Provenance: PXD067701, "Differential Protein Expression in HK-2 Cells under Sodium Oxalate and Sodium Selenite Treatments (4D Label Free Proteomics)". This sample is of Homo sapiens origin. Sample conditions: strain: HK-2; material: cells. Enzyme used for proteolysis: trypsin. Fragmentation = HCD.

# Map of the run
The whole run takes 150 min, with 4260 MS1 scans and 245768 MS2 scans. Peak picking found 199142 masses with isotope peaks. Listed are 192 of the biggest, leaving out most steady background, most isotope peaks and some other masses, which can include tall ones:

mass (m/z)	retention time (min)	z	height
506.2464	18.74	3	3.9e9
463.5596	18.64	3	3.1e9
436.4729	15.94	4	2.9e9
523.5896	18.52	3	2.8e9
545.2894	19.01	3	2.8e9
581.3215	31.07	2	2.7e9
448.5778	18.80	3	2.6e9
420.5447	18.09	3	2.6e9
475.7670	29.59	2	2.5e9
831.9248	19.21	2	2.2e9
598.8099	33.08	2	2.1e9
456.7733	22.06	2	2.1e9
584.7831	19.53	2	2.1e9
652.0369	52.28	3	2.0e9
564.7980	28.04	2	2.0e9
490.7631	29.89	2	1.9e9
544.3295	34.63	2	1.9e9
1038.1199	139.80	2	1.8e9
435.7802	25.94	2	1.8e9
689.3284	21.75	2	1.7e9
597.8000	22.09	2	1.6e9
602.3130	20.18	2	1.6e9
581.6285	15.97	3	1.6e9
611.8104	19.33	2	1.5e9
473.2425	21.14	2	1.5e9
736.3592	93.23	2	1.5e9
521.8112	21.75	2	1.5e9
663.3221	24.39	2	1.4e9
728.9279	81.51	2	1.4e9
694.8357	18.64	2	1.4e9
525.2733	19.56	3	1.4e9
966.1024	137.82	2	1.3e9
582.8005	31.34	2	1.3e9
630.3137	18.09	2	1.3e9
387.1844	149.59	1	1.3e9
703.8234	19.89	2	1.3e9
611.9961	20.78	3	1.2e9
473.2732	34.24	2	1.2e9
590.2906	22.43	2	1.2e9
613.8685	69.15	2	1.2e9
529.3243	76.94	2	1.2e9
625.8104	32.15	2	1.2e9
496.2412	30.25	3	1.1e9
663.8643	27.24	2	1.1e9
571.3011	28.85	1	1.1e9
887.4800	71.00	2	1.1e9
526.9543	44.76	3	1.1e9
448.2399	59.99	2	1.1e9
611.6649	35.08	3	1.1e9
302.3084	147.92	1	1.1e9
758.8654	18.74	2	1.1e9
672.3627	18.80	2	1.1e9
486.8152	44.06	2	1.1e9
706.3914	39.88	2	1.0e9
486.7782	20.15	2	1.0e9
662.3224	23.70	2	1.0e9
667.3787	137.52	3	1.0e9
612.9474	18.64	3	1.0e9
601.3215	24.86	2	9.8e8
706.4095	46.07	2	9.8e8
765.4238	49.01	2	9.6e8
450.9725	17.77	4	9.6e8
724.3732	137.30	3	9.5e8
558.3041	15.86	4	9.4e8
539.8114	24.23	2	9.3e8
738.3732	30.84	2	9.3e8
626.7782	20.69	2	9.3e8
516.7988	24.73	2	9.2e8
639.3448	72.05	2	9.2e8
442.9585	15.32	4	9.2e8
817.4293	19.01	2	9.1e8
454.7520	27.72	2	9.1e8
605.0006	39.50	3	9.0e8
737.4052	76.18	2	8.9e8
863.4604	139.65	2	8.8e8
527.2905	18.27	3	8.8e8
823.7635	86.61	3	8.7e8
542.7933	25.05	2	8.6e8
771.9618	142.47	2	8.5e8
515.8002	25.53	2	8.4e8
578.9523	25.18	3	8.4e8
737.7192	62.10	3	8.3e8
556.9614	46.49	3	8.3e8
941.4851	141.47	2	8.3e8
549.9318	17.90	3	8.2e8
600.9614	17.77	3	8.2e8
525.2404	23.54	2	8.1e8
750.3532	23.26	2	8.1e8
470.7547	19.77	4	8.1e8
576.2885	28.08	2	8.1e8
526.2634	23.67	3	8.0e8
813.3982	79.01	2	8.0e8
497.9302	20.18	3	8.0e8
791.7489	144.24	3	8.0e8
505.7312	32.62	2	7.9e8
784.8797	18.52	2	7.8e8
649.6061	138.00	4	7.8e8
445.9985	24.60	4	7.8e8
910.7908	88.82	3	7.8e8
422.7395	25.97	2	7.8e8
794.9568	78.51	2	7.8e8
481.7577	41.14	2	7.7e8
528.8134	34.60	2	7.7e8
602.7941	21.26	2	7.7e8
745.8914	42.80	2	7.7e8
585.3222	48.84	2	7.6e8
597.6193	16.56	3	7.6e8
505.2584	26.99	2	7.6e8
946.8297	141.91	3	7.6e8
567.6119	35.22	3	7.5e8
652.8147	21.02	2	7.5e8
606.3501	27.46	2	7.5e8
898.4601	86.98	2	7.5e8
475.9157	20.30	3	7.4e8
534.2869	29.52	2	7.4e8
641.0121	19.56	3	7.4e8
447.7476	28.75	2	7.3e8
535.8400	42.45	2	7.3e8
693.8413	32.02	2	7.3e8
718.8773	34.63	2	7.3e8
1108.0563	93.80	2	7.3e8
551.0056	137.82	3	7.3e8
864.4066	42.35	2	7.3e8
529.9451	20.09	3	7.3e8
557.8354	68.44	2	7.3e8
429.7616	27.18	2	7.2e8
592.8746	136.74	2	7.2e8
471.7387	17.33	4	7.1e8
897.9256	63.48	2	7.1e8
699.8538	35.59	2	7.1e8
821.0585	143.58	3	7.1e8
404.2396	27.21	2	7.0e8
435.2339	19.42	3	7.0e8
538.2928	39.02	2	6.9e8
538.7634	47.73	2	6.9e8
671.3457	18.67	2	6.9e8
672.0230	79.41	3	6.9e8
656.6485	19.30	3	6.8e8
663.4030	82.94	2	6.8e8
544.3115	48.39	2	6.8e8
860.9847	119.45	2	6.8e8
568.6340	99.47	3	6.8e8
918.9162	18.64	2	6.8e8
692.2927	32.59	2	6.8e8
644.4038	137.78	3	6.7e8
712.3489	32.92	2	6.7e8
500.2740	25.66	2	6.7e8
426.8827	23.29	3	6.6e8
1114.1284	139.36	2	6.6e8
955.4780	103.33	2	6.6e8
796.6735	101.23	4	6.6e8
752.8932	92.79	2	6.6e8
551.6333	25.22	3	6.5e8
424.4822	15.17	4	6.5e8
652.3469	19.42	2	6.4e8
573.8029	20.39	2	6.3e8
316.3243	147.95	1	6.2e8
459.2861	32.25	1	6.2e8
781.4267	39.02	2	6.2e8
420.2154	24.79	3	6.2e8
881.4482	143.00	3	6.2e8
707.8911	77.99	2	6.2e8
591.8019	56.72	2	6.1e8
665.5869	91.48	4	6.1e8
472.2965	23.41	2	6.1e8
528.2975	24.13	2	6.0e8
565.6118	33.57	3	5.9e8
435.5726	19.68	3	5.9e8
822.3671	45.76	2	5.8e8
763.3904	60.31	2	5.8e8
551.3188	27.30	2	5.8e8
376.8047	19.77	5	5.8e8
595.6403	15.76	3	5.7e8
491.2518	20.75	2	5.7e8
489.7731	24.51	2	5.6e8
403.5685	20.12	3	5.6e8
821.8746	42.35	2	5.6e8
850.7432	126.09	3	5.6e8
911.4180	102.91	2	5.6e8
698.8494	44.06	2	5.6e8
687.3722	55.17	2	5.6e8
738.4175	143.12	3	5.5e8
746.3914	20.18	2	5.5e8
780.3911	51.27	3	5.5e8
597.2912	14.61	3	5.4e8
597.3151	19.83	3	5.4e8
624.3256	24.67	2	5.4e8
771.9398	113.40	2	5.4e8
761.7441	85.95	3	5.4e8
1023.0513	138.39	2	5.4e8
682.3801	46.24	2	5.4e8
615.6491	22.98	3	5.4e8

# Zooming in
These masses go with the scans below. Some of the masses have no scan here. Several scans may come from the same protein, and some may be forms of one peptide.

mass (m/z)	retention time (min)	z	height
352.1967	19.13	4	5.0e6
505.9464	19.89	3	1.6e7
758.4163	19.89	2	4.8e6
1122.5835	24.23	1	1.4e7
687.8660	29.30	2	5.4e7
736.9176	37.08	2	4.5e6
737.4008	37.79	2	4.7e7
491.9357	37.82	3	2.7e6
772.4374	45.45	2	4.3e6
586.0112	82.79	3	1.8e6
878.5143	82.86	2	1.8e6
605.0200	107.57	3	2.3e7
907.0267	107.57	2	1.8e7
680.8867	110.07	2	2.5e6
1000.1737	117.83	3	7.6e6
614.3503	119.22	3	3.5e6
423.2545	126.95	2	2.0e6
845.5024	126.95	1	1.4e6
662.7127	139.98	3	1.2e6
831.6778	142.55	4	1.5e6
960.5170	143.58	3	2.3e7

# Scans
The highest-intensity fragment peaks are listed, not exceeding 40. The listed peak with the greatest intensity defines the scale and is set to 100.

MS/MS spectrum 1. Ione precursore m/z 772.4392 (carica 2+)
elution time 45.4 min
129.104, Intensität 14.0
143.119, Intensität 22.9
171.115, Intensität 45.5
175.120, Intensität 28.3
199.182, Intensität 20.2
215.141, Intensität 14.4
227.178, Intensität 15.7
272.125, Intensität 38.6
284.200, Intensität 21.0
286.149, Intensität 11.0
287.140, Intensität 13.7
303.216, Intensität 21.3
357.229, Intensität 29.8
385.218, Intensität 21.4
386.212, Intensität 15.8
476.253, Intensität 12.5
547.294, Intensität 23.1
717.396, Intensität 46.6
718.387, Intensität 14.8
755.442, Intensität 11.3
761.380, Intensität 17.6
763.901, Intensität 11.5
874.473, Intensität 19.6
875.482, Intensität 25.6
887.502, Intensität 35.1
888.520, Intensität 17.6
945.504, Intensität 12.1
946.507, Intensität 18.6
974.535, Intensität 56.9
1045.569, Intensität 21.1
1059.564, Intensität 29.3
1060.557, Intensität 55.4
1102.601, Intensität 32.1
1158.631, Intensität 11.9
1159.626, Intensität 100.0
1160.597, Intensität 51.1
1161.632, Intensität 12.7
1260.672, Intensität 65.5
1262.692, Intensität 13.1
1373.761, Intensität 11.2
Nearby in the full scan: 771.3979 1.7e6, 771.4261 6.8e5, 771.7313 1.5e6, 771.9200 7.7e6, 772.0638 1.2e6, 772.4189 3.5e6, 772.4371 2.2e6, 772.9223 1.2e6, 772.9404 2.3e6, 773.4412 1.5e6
Assigned peaks:
175.120 → y1
476.253 → y4
547.294 → y5
717.396 → y7
887.502 → y9
974.535 → y10
1045.569 → y11
1102.601 → y12
1159.626 → y13
1260.672 → y14
1373.761 → y15
171.115 → b2
284.200 → b3
286.149 → y2-H2O
287.140 → y2-NH3
143.119 → a2
215.141 → IT internal
Sequence: AVITGGASGLGLATAER (99%)
Protein: 3-hydroxyacyl-CoA dehydrogenase type-2 (HSD17B10, Q99714)

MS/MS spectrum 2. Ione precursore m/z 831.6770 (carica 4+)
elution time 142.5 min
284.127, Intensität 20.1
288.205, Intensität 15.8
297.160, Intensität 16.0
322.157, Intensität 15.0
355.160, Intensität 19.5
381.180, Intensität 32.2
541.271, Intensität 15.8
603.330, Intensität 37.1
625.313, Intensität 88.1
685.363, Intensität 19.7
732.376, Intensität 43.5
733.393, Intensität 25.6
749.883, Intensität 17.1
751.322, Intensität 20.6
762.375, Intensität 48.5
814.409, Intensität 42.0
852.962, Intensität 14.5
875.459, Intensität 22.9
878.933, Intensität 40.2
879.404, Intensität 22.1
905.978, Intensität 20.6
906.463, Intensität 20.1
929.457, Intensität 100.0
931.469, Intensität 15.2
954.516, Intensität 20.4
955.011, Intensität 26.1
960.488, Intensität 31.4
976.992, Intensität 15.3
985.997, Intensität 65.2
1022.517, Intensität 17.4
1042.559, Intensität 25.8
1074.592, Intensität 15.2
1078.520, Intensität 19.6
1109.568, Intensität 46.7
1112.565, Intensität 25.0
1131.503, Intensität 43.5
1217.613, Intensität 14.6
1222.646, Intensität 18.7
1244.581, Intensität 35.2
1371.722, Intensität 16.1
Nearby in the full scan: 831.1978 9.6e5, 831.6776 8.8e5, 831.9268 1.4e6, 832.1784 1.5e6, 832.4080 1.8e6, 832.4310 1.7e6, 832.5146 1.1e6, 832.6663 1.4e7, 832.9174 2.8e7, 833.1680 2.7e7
Assigned peaks:
288.205 → y2
603.330 → y4
732.376 → y5
960.488 → y7
297.160 → b4
976.992 → b18++
814.409 → y6-NH3
Sequence: AAPGEAPPELLC[Carbamidomethyl]LVSHFYPSGGLEVEWELR (60%); or anything else (40%)
Protein: Tapasin (TAPBP, O15533), if the peptide is right

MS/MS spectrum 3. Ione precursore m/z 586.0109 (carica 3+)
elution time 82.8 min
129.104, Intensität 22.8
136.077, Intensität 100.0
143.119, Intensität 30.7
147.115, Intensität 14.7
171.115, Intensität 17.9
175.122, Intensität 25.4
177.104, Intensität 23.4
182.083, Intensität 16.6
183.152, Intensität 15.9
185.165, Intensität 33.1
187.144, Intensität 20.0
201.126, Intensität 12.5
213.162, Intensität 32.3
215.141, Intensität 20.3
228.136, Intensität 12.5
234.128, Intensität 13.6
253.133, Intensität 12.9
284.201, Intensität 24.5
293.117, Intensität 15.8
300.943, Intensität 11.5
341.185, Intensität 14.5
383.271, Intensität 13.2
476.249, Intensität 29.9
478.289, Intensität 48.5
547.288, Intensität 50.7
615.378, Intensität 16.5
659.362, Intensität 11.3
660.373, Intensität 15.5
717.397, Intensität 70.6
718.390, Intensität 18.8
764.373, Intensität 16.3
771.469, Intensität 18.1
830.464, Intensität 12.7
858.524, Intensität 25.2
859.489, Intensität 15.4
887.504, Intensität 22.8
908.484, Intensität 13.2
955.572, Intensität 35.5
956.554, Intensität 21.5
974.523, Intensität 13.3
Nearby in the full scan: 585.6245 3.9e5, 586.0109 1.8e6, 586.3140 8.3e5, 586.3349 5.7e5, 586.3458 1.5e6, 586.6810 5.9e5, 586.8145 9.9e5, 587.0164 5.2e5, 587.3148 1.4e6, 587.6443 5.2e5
Relative to scan 1, this peptide measures about 212.15 Da heavier. Shared peaks include scan 1's y1, y4, y5, y7, y9 and y10. Shifted by that mass: that scan's b2 to 383.271 (b4 here).
Assigned peaks:
175.122 → y1
476.249 → y4
547.288 → y5
660.373 → y6
717.397 → y7
830.464 → y8
887.504 → y9
974.523 → y10
213.162 → b2
284.201 → b3
383.271 → b4
185.165 → a2
228.136 → GLG internal
Sequence: LVAVITGGASGLGLATAER (99%)
Protein: 3-hydroxyacyl-CoA dehydrogenase type-2 (HSD17B10, Q99714)

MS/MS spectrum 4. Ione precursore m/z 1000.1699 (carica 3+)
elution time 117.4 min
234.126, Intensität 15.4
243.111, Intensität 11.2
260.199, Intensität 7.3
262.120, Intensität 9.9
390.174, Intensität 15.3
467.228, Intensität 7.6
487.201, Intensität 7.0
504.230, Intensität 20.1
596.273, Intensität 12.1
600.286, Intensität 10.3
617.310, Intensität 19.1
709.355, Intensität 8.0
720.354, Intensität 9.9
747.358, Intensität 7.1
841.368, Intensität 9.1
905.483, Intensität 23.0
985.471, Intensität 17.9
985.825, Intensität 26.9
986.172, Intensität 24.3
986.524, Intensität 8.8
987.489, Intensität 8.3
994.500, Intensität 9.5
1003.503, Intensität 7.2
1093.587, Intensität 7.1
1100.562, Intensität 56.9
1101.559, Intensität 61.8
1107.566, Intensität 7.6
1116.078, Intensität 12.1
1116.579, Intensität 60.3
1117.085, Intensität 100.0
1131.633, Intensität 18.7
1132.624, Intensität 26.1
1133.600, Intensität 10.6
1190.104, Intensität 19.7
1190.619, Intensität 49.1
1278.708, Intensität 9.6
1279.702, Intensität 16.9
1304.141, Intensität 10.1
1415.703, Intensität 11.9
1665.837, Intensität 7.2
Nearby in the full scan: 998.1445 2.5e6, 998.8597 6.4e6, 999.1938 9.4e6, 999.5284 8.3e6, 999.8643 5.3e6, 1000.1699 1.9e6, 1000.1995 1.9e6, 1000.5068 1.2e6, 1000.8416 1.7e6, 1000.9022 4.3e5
Assigned peaks: nothing assigned
Sequence: unknown

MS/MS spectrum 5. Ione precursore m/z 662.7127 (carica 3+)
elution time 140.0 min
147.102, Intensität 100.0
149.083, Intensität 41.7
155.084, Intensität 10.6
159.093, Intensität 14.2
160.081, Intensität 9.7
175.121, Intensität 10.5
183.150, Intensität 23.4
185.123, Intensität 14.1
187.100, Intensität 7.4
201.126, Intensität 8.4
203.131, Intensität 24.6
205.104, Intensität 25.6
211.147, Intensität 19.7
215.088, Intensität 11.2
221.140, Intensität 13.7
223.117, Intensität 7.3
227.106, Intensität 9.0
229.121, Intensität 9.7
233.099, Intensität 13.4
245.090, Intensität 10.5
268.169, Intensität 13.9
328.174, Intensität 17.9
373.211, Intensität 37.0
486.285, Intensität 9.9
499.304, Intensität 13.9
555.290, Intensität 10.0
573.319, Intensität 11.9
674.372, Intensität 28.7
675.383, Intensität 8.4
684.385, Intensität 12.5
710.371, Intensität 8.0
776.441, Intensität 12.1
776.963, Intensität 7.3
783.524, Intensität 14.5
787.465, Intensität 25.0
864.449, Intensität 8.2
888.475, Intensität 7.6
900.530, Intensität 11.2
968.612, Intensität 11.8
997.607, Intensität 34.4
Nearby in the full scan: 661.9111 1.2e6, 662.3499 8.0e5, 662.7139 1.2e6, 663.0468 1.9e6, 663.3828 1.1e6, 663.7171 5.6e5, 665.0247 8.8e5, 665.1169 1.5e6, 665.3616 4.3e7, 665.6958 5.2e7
Assigned peaks:
373.211 → y3
486.285 → y4
573.319 → y5
674.372 → y6
787.465 → y7
900.530 → y8
997.607 → y9
499.304 → y9++
233.099 → b2
684.385 → b7
888.475 → b9
776.441 → y15-H2O++
215.088 → b2-H2O
328.174 → b3-H2O
205.104 → a2
268.169 → PGL internal
Sequence: MTIAPGLFGTPLLTSLPEK (99%)
Protein: 3-hydroxyacyl-CoA dehydrogenase type-2 (HSD17B10, Q99714)

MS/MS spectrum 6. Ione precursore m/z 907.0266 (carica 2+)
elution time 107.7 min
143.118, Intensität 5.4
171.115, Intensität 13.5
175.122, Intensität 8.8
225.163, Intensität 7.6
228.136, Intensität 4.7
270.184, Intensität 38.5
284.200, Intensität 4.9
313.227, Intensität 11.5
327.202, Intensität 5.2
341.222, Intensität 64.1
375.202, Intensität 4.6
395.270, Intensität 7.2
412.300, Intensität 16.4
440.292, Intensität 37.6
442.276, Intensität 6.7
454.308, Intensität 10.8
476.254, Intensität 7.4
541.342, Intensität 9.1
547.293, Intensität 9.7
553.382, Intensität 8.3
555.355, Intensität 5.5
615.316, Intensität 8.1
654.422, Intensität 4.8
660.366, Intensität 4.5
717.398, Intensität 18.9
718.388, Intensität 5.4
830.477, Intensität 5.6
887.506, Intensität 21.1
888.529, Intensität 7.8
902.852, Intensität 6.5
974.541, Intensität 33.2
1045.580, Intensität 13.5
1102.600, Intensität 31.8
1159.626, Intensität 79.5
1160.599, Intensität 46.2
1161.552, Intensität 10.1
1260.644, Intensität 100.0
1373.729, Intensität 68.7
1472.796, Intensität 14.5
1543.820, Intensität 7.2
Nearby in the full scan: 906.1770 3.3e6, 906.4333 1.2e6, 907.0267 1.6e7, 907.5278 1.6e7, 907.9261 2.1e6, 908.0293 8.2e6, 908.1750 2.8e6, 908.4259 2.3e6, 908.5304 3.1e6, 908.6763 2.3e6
Against scan 3, the neutral mass is about 57.03 Da heavier. The peaks in common include that scan's y1, y4, y5, y6, y7, y8, y9 and y10. Moved by the same mass: that scan's b2 to 270.184 (b3 here), b3 to 341.222 (b4 here), b4 to 440.292 (b5 here).
Assigned peaks:
175.122 → y1
375.202 → y3
476.254 → y4
547.293 → y5
660.366 → y6
717.398 → y7
830.477 → y8
887.506 → y9
974.541 → y10
1045.580 → y11
1102.600 → y12
1159.626 → y13
1260.644 → y14
1373.729 → y15
1472.796 → y16
171.115 → b2
270.184 → b3
341.222 → b4
440.292 → b5
553.382 → b6
654.422 → b7
143.118 → a2
313.227 → a4
412.300 → a5
228.136 → GLG internal
284.200 → LVA internal
Sequence: GLVAVITGGASGLGLATAER (99%)
Protein: 3-hydroxyacyl-CoA dehydrogenase type-2 (HSD17B10, Q99714)

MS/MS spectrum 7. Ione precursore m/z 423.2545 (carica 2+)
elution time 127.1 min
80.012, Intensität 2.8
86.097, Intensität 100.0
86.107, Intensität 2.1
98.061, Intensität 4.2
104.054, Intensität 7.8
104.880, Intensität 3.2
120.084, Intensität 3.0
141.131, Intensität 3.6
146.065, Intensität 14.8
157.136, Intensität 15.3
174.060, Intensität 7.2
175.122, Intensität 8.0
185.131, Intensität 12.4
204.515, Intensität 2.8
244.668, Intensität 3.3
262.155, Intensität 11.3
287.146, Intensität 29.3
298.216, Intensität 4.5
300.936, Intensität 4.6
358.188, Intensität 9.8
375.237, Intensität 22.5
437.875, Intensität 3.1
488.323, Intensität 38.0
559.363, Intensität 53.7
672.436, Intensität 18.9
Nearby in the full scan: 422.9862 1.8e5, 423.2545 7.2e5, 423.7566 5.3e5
Assigned peaks:
175.122 → y1
262.155 → y2
375.237 → y3
488.323 → y4
244.668 → y4++
559.363 → y5
672.436 → y6
174.060 → b1
287.146 → b2
358.188 → b3
146.065 → a1
157.136 → LA-CO internal
185.131 → LA internal
298.216 → LAL internal
86.097 → immonium L/I
104.054 → immonium M
Sequence: [Acetyl]-MLALISR (90%)
Protein: ADP-ribosylation factor-like protein 8B (ARL8B, Q9NVJ2)

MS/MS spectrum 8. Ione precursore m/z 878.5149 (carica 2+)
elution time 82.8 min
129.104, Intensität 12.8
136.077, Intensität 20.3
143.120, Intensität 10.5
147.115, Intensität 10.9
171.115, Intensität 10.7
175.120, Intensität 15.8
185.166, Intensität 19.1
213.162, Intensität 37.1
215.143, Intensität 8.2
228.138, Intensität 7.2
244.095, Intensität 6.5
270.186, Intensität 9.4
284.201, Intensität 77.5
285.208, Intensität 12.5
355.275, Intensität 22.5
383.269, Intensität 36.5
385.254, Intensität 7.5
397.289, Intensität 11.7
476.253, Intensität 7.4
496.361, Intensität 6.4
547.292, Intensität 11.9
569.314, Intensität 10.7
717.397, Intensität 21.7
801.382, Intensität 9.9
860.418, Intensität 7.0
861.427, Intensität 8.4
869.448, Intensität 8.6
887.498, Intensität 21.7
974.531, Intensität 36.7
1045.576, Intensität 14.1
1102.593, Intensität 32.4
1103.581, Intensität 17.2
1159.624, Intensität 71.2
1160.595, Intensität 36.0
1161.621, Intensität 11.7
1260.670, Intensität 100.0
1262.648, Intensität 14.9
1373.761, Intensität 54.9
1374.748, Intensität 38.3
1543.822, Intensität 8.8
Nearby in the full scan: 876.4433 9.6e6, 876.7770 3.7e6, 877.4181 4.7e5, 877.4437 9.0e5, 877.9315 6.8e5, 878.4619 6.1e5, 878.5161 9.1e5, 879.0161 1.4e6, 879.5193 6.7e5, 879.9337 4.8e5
The same neutral mass as scan 3, in a different charge state and at about the same time. The peaks in common include that scan's b3, b4, y1, y4, y5, y7, y9 and y10.
Assigned peaks:
175.120 → y1
476.253 → y4
547.292 → y5
717.397 → y7
887.498 → y9
974.531 → y10
1045.576 → y11
1102.593 → y12
1159.624 → y13
1260.670 → y14
1373.761 → y15
213.162 → b2
284.201 → b3
383.269 → b4
496.361 → b5
185.166 → a2
355.275 → a4
143.120 → VA-CO internal
171.115 → VA internal
215.143 → IT internal
228.138 → GLG internal
270.186 → VAV internal
Sequence: LVAVITGGASGLGLATAER (99%)
Protein: 3-hydroxyacyl-CoA dehydrogenase type-2 (HSD17B10, Q99714)

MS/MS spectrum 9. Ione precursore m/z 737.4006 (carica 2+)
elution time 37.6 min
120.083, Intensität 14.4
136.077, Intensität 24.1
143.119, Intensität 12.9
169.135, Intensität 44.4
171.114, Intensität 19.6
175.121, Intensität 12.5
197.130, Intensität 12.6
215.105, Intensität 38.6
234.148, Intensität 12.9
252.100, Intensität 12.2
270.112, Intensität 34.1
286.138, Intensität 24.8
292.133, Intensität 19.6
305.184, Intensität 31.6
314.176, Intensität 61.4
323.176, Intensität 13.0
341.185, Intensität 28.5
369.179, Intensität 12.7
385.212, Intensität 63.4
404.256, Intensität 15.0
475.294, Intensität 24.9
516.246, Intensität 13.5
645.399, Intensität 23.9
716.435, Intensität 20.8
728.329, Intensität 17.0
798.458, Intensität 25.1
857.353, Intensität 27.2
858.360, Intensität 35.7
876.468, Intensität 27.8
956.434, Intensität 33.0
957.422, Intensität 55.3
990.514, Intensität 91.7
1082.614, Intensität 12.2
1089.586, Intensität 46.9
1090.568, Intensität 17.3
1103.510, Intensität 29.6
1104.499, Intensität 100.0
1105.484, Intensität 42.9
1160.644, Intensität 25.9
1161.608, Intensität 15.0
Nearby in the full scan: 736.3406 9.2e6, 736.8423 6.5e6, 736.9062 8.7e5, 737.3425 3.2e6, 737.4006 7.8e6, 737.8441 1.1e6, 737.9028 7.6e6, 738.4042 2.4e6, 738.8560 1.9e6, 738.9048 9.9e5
Assigned peaks:
234.148 → y2
305.184 → y3
404.256 → y4
475.294 → y5
645.399 → y7
716.435 → y8
876.468 → y9
990.514 → y10
1089.586 → y11
215.105 → b2
314.176 → b3
385.212 → b4
Sequence: VDVAVNC[Carbamidomethyl]AGIAVASK (99%)
Protein: 3-hydroxyacyl-CoA dehydrogenase type-2 (HSD17B10, Q99714)

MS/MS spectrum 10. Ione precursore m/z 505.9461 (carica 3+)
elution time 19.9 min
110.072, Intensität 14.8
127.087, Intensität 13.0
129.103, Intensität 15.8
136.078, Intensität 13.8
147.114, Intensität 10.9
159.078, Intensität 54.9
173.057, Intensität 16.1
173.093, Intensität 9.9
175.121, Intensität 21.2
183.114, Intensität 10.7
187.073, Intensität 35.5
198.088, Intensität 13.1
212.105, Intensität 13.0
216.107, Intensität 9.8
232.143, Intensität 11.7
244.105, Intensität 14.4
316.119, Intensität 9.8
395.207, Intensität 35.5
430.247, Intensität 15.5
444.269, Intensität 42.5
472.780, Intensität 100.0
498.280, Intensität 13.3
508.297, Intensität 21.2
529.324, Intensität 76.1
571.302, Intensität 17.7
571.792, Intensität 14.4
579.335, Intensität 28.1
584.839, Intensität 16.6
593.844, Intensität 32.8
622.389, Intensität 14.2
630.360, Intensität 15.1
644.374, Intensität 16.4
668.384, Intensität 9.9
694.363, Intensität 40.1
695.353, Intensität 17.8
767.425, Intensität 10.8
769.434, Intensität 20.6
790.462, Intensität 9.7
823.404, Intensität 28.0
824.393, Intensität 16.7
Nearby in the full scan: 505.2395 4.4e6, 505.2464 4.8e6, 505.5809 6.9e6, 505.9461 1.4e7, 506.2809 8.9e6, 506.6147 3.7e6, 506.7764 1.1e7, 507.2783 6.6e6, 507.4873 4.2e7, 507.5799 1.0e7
Assigned peaks:
175.121 → y1
622.389 → y5
444.269 → y8++
472.780 → y9++
529.324 → y10++
593.844 → y11++
644.374 → y12++
823.404 → b10
584.839 → y11-H2O++
159.078 → GT internal
Sequence: GGGGTELGPPAPPRPR (99%)
Protein: 7SK snRNA methylphosphate capping enzyme (MEPCE, Q7L2J0)
Apparently also in the isolation window: DAEDAIYGR (2+, m/z 505.24): b2 187.073, y2 232.143, b3 316.119, y3 395.207, y4 508.297, y5 579.335, y6 694.363

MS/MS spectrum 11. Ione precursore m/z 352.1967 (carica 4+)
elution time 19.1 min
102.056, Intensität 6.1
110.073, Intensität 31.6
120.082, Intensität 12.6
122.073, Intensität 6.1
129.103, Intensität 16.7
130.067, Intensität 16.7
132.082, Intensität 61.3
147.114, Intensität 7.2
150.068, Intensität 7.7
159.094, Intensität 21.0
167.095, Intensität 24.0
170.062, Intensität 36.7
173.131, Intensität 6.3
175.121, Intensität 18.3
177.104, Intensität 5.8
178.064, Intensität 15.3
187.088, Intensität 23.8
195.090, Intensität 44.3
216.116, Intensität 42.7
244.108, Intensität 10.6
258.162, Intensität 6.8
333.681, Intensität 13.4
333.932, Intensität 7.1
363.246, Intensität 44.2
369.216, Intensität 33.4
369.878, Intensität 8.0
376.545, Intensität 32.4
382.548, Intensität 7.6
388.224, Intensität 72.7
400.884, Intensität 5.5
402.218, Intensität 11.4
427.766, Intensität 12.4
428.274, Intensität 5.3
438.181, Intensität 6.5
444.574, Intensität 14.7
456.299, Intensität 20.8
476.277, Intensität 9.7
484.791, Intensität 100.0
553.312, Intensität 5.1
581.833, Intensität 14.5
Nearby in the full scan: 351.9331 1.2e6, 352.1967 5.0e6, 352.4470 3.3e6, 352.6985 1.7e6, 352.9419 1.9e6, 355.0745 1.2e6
Assigned peaks:
175.121 → y1
456.299 → y4
363.246 → y6++
427.766 → y7++
484.791 → y8++
553.312 → y9++
369.216 → y9+++
581.833 → y10++
388.224 → y10+++
244.108 → b2
476.277 → y8-NH3++
216.116 → a2
167.095 → GH-CO internal
195.090 → GH internal
438.181 → GHNE internal
102.056 → immonium E
110.073 → immonium H
159.094 → immonium W
Sequence: GWGHNELRPIAR (99%)
Protein: Mannosyl-oligosaccharide 1,2-alpha-mannosidase IB (MAN1A2, O60476)

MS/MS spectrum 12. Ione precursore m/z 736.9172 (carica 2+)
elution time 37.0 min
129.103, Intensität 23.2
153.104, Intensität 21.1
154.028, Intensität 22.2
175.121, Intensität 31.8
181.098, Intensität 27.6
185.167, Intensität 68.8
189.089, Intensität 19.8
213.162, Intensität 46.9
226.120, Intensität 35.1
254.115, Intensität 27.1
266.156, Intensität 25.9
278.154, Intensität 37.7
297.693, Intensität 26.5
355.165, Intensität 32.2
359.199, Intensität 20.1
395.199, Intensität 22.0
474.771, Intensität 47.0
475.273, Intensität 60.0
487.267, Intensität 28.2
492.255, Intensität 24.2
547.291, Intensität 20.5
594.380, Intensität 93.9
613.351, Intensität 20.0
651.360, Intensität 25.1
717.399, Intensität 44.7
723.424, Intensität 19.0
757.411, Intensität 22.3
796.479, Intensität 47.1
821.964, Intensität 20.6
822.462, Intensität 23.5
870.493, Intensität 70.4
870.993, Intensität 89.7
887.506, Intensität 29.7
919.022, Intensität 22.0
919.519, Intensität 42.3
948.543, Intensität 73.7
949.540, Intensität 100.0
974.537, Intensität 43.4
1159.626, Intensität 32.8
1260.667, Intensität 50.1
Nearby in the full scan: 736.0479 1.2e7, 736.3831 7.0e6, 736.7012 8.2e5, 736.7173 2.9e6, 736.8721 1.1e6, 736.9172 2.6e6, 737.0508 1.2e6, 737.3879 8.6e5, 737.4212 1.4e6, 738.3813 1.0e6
Against scan 1, the neutral mass is about 71.04 Da lighter. The peaks in common include that scan's y1, y5, y7, y9, y10, y13 and y14. Shifted by that mass: scan 1's b3 to 213.162 (b2 here).
Assigned peaks:
175.121 → y1
547.291 → y5
717.399 → y7
887.506 → y9
974.537 → y10
1159.626 → y13
1260.667 → y14
213.162 → b2
185.167 → a2
Sequence: VITGGASGLGLATAER (90%)
Protein: 3-hydroxyacyl-CoA dehydrogenase type-2 (HSD17B10, Q99714)

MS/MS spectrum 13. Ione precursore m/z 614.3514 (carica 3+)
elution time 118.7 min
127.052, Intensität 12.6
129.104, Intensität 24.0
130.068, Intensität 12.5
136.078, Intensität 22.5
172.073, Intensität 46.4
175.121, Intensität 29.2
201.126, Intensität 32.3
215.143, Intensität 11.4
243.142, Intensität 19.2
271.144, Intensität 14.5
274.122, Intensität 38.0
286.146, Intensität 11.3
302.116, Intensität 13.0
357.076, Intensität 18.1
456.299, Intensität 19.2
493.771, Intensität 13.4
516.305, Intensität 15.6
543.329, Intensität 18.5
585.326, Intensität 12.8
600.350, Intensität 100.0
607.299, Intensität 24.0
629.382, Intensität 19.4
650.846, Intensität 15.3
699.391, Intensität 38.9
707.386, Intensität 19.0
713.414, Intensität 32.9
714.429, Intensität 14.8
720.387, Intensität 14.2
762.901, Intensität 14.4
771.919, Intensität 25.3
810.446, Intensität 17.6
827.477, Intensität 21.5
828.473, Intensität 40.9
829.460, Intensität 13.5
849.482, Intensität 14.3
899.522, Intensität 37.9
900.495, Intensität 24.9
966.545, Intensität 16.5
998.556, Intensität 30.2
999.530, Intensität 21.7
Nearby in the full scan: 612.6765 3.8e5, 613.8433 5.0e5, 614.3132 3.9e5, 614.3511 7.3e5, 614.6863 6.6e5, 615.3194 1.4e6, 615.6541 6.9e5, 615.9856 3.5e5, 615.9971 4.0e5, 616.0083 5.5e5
Assigned peaks:
175.121 → y1
456.299 → y4
543.329 → y5
600.350 → y6
828.473 → y8
899.522 → y9
998.556 → y10
172.073 → b2
271.144 → b3
810.446 → y8-H2O
243.142 → a3
Sequence: GNVSLSTAIVADLGSPLAR (90%)
Protein: Major facilitator superfamily domain-containing protein 10 (MFSD10, Q14728)

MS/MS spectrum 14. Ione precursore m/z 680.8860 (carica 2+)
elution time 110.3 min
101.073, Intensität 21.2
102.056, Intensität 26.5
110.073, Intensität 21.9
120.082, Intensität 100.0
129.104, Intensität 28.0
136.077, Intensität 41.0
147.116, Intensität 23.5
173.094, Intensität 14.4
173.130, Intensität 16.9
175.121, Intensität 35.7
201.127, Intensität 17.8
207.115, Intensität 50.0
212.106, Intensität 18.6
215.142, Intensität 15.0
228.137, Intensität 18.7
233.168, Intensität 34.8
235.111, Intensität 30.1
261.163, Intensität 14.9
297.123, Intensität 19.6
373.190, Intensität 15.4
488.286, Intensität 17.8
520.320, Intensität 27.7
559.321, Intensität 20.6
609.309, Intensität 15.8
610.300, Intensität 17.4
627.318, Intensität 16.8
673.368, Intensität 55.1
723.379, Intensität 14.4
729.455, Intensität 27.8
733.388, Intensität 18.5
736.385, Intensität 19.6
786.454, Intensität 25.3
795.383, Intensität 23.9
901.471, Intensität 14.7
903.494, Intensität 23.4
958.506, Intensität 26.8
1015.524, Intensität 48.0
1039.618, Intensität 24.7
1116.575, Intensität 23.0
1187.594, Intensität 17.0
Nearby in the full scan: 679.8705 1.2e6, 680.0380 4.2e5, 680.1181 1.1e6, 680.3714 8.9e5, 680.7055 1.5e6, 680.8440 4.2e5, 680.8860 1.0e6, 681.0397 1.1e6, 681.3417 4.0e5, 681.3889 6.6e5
Assigned peaks:
175.121 → y1
673.368 → y6
786.454 → y7
1039.618 → y9
520.320 → y9++
235.111 → b2
207.115 → a2
120.082 → immonium F
Sequence: FSSPRLSARPSR (90%)
Protein: Transcriptional activator GLI3 (GLI3, P10071)
Apparently also in the isolation window: EANLQALIATGGDINAAIER (3+, m/z 680.70): y4 488.286, y5 559.321, b6 627.318, y9 958.506, y10 1015.524, y11 1116.575

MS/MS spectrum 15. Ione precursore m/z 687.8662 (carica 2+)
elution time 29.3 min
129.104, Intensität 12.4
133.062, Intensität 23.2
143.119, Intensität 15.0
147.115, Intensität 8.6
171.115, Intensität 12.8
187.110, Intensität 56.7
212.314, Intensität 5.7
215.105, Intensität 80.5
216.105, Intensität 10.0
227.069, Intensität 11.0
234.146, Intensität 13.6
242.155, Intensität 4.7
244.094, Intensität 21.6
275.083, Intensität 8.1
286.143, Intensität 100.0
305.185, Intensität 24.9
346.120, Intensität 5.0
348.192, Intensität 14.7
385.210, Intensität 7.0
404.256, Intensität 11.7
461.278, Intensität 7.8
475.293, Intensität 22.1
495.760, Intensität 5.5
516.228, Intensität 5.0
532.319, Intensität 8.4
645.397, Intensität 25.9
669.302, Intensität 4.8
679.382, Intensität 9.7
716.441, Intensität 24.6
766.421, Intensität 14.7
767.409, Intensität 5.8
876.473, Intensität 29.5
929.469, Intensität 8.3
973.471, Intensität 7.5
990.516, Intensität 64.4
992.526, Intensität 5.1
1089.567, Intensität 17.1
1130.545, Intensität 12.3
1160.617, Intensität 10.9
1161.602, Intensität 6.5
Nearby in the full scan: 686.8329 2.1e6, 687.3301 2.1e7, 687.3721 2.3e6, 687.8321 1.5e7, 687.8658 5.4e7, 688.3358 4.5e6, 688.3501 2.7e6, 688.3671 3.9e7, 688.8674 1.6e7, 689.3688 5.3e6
Against scan 9, the neutral mass is about 99.07 Da lighter. Recurring here: scan 9's y3, y4, y5, y7, y8, y9, y10 and y11. Shifted by that mass: that scan's b3 to 215.105 (b2 here), b4 to 286.143 (b3 here).
Assigned peaks:
147.115 → y1
234.146 → y2
305.185 → y3
404.256 → y4
475.293 → y5
645.397 → y7
716.441 → y8
876.473 → y9
990.516 → y10
495.760 → y10++
1089.567 → y11
1160.617 → y12
215.105 → b2
286.143 → b3
385.210 → b4
129.104 → y1-H2O
973.471 → y10-NH3
187.110 → a2
143.119 → VA-CO internal
171.115 → VA internal
242.155 → AGI internal
275.083 → NC[Carbamidomethyl] internal
346.120 → NC[Carbamidomethyl]A internal
Sequence: DVAVNC[Carbamidomethyl]AGIAVASK (99%)
Protein: 3-hydroxyacyl-CoA dehydrogenase type-2 (HSD17B10, Q99714)

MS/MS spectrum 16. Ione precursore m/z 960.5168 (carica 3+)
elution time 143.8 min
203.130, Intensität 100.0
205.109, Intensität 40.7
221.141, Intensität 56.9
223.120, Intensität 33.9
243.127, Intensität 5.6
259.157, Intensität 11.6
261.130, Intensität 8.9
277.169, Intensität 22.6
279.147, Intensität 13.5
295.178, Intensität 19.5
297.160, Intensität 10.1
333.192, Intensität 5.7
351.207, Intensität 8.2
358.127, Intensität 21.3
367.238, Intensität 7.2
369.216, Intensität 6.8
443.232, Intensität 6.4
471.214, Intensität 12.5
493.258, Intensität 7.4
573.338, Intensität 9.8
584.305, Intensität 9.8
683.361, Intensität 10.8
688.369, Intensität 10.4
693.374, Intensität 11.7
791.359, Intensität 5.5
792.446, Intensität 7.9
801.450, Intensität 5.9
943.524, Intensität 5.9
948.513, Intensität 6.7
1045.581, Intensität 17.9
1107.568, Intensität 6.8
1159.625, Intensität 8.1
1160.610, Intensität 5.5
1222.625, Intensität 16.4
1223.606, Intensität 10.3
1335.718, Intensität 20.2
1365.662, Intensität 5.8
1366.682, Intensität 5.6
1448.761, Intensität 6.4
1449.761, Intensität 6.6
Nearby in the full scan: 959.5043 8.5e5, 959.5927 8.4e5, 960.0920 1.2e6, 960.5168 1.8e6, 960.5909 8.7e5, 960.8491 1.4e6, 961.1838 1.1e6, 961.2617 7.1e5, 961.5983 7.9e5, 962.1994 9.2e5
Assigned peaks:
573.338 → y5
688.369 → y6
801.450 → y7
948.513 → y8
1045.581 → y9
1159.625 → y10
1365.662 → b13
Sequence: LGDPAEYAHLVQAIIENPFLN[Deamidated]GEVIR (40%); or anything else (60%)
Protein: 3-hydroxyacyl-CoA dehydrogenase type-2 (HSD17B10, Q99714), if the peptide is right

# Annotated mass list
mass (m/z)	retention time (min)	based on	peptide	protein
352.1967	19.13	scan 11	GWGHNELRPIAR	MAN1A2
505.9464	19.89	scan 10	GGGGTELGPPAPPRPR	MEPCE
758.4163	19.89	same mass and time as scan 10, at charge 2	GGGGTELGPPAPPRPR	MEPCE
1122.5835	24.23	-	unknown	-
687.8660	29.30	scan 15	DVAVNC[Carbamidomethyl]AGIAVASK	HSD17B10
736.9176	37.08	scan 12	VITGGASGLGLATAER	HSD17B10
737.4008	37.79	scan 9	VDVAVNC[Carbamidomethyl]AGIAVASK	HSD17B10
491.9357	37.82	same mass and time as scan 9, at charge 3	VDVAVNC[Carbamidomethyl]AGIAVASK	HSD17B10
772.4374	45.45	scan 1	AVITGGASGLGLATAER	HSD17B10
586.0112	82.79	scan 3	LVAVITGGASGLGLATAER	HSD17B10
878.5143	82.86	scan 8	LVAVITGGASGLGLATAER	HSD17B10
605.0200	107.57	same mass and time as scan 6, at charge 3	GLVAVITGGASGLGLATAER	HSD17B10
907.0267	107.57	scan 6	GLVAVITGGASGLGLATAER	HSD17B10
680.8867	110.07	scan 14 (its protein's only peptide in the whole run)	FSSPRLSARPSR	GLI3 (rests on one peptide)
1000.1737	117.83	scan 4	unknown	-
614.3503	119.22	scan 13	GNVSLSTAIVADLGSPLAR	MFSD10
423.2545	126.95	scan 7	[Acetyl]-MLALISR	ARL8B
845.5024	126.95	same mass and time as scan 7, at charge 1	[Acetyl]-MLALISR	ARL8B
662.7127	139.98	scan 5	MTIAPGLFGTPLLTSLPEK	HSD17B10
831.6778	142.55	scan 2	AAPGEAPPELLC[Carbamidomethyl]LVSHFYPSGGLEVEWELR (uncertain)	TAPBP, if the peptide is right
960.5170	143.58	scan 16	LGDPAEYAHLVQAIIENPFLN[Deamidated]GEVIR (only a guess)	HSD17B10, if the peptide is right

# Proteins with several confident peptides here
- Scans 1, 3, 5, 6, 8, 9, 12 and 15: 7 peptides of 3-hydroxyacyl-CoA dehydrogenase type-2 (HSD17B10, Q99714). These scans cover residues 10-29, 85-99 and 194-212 of its 261 residues. Scan 16 may belong here too.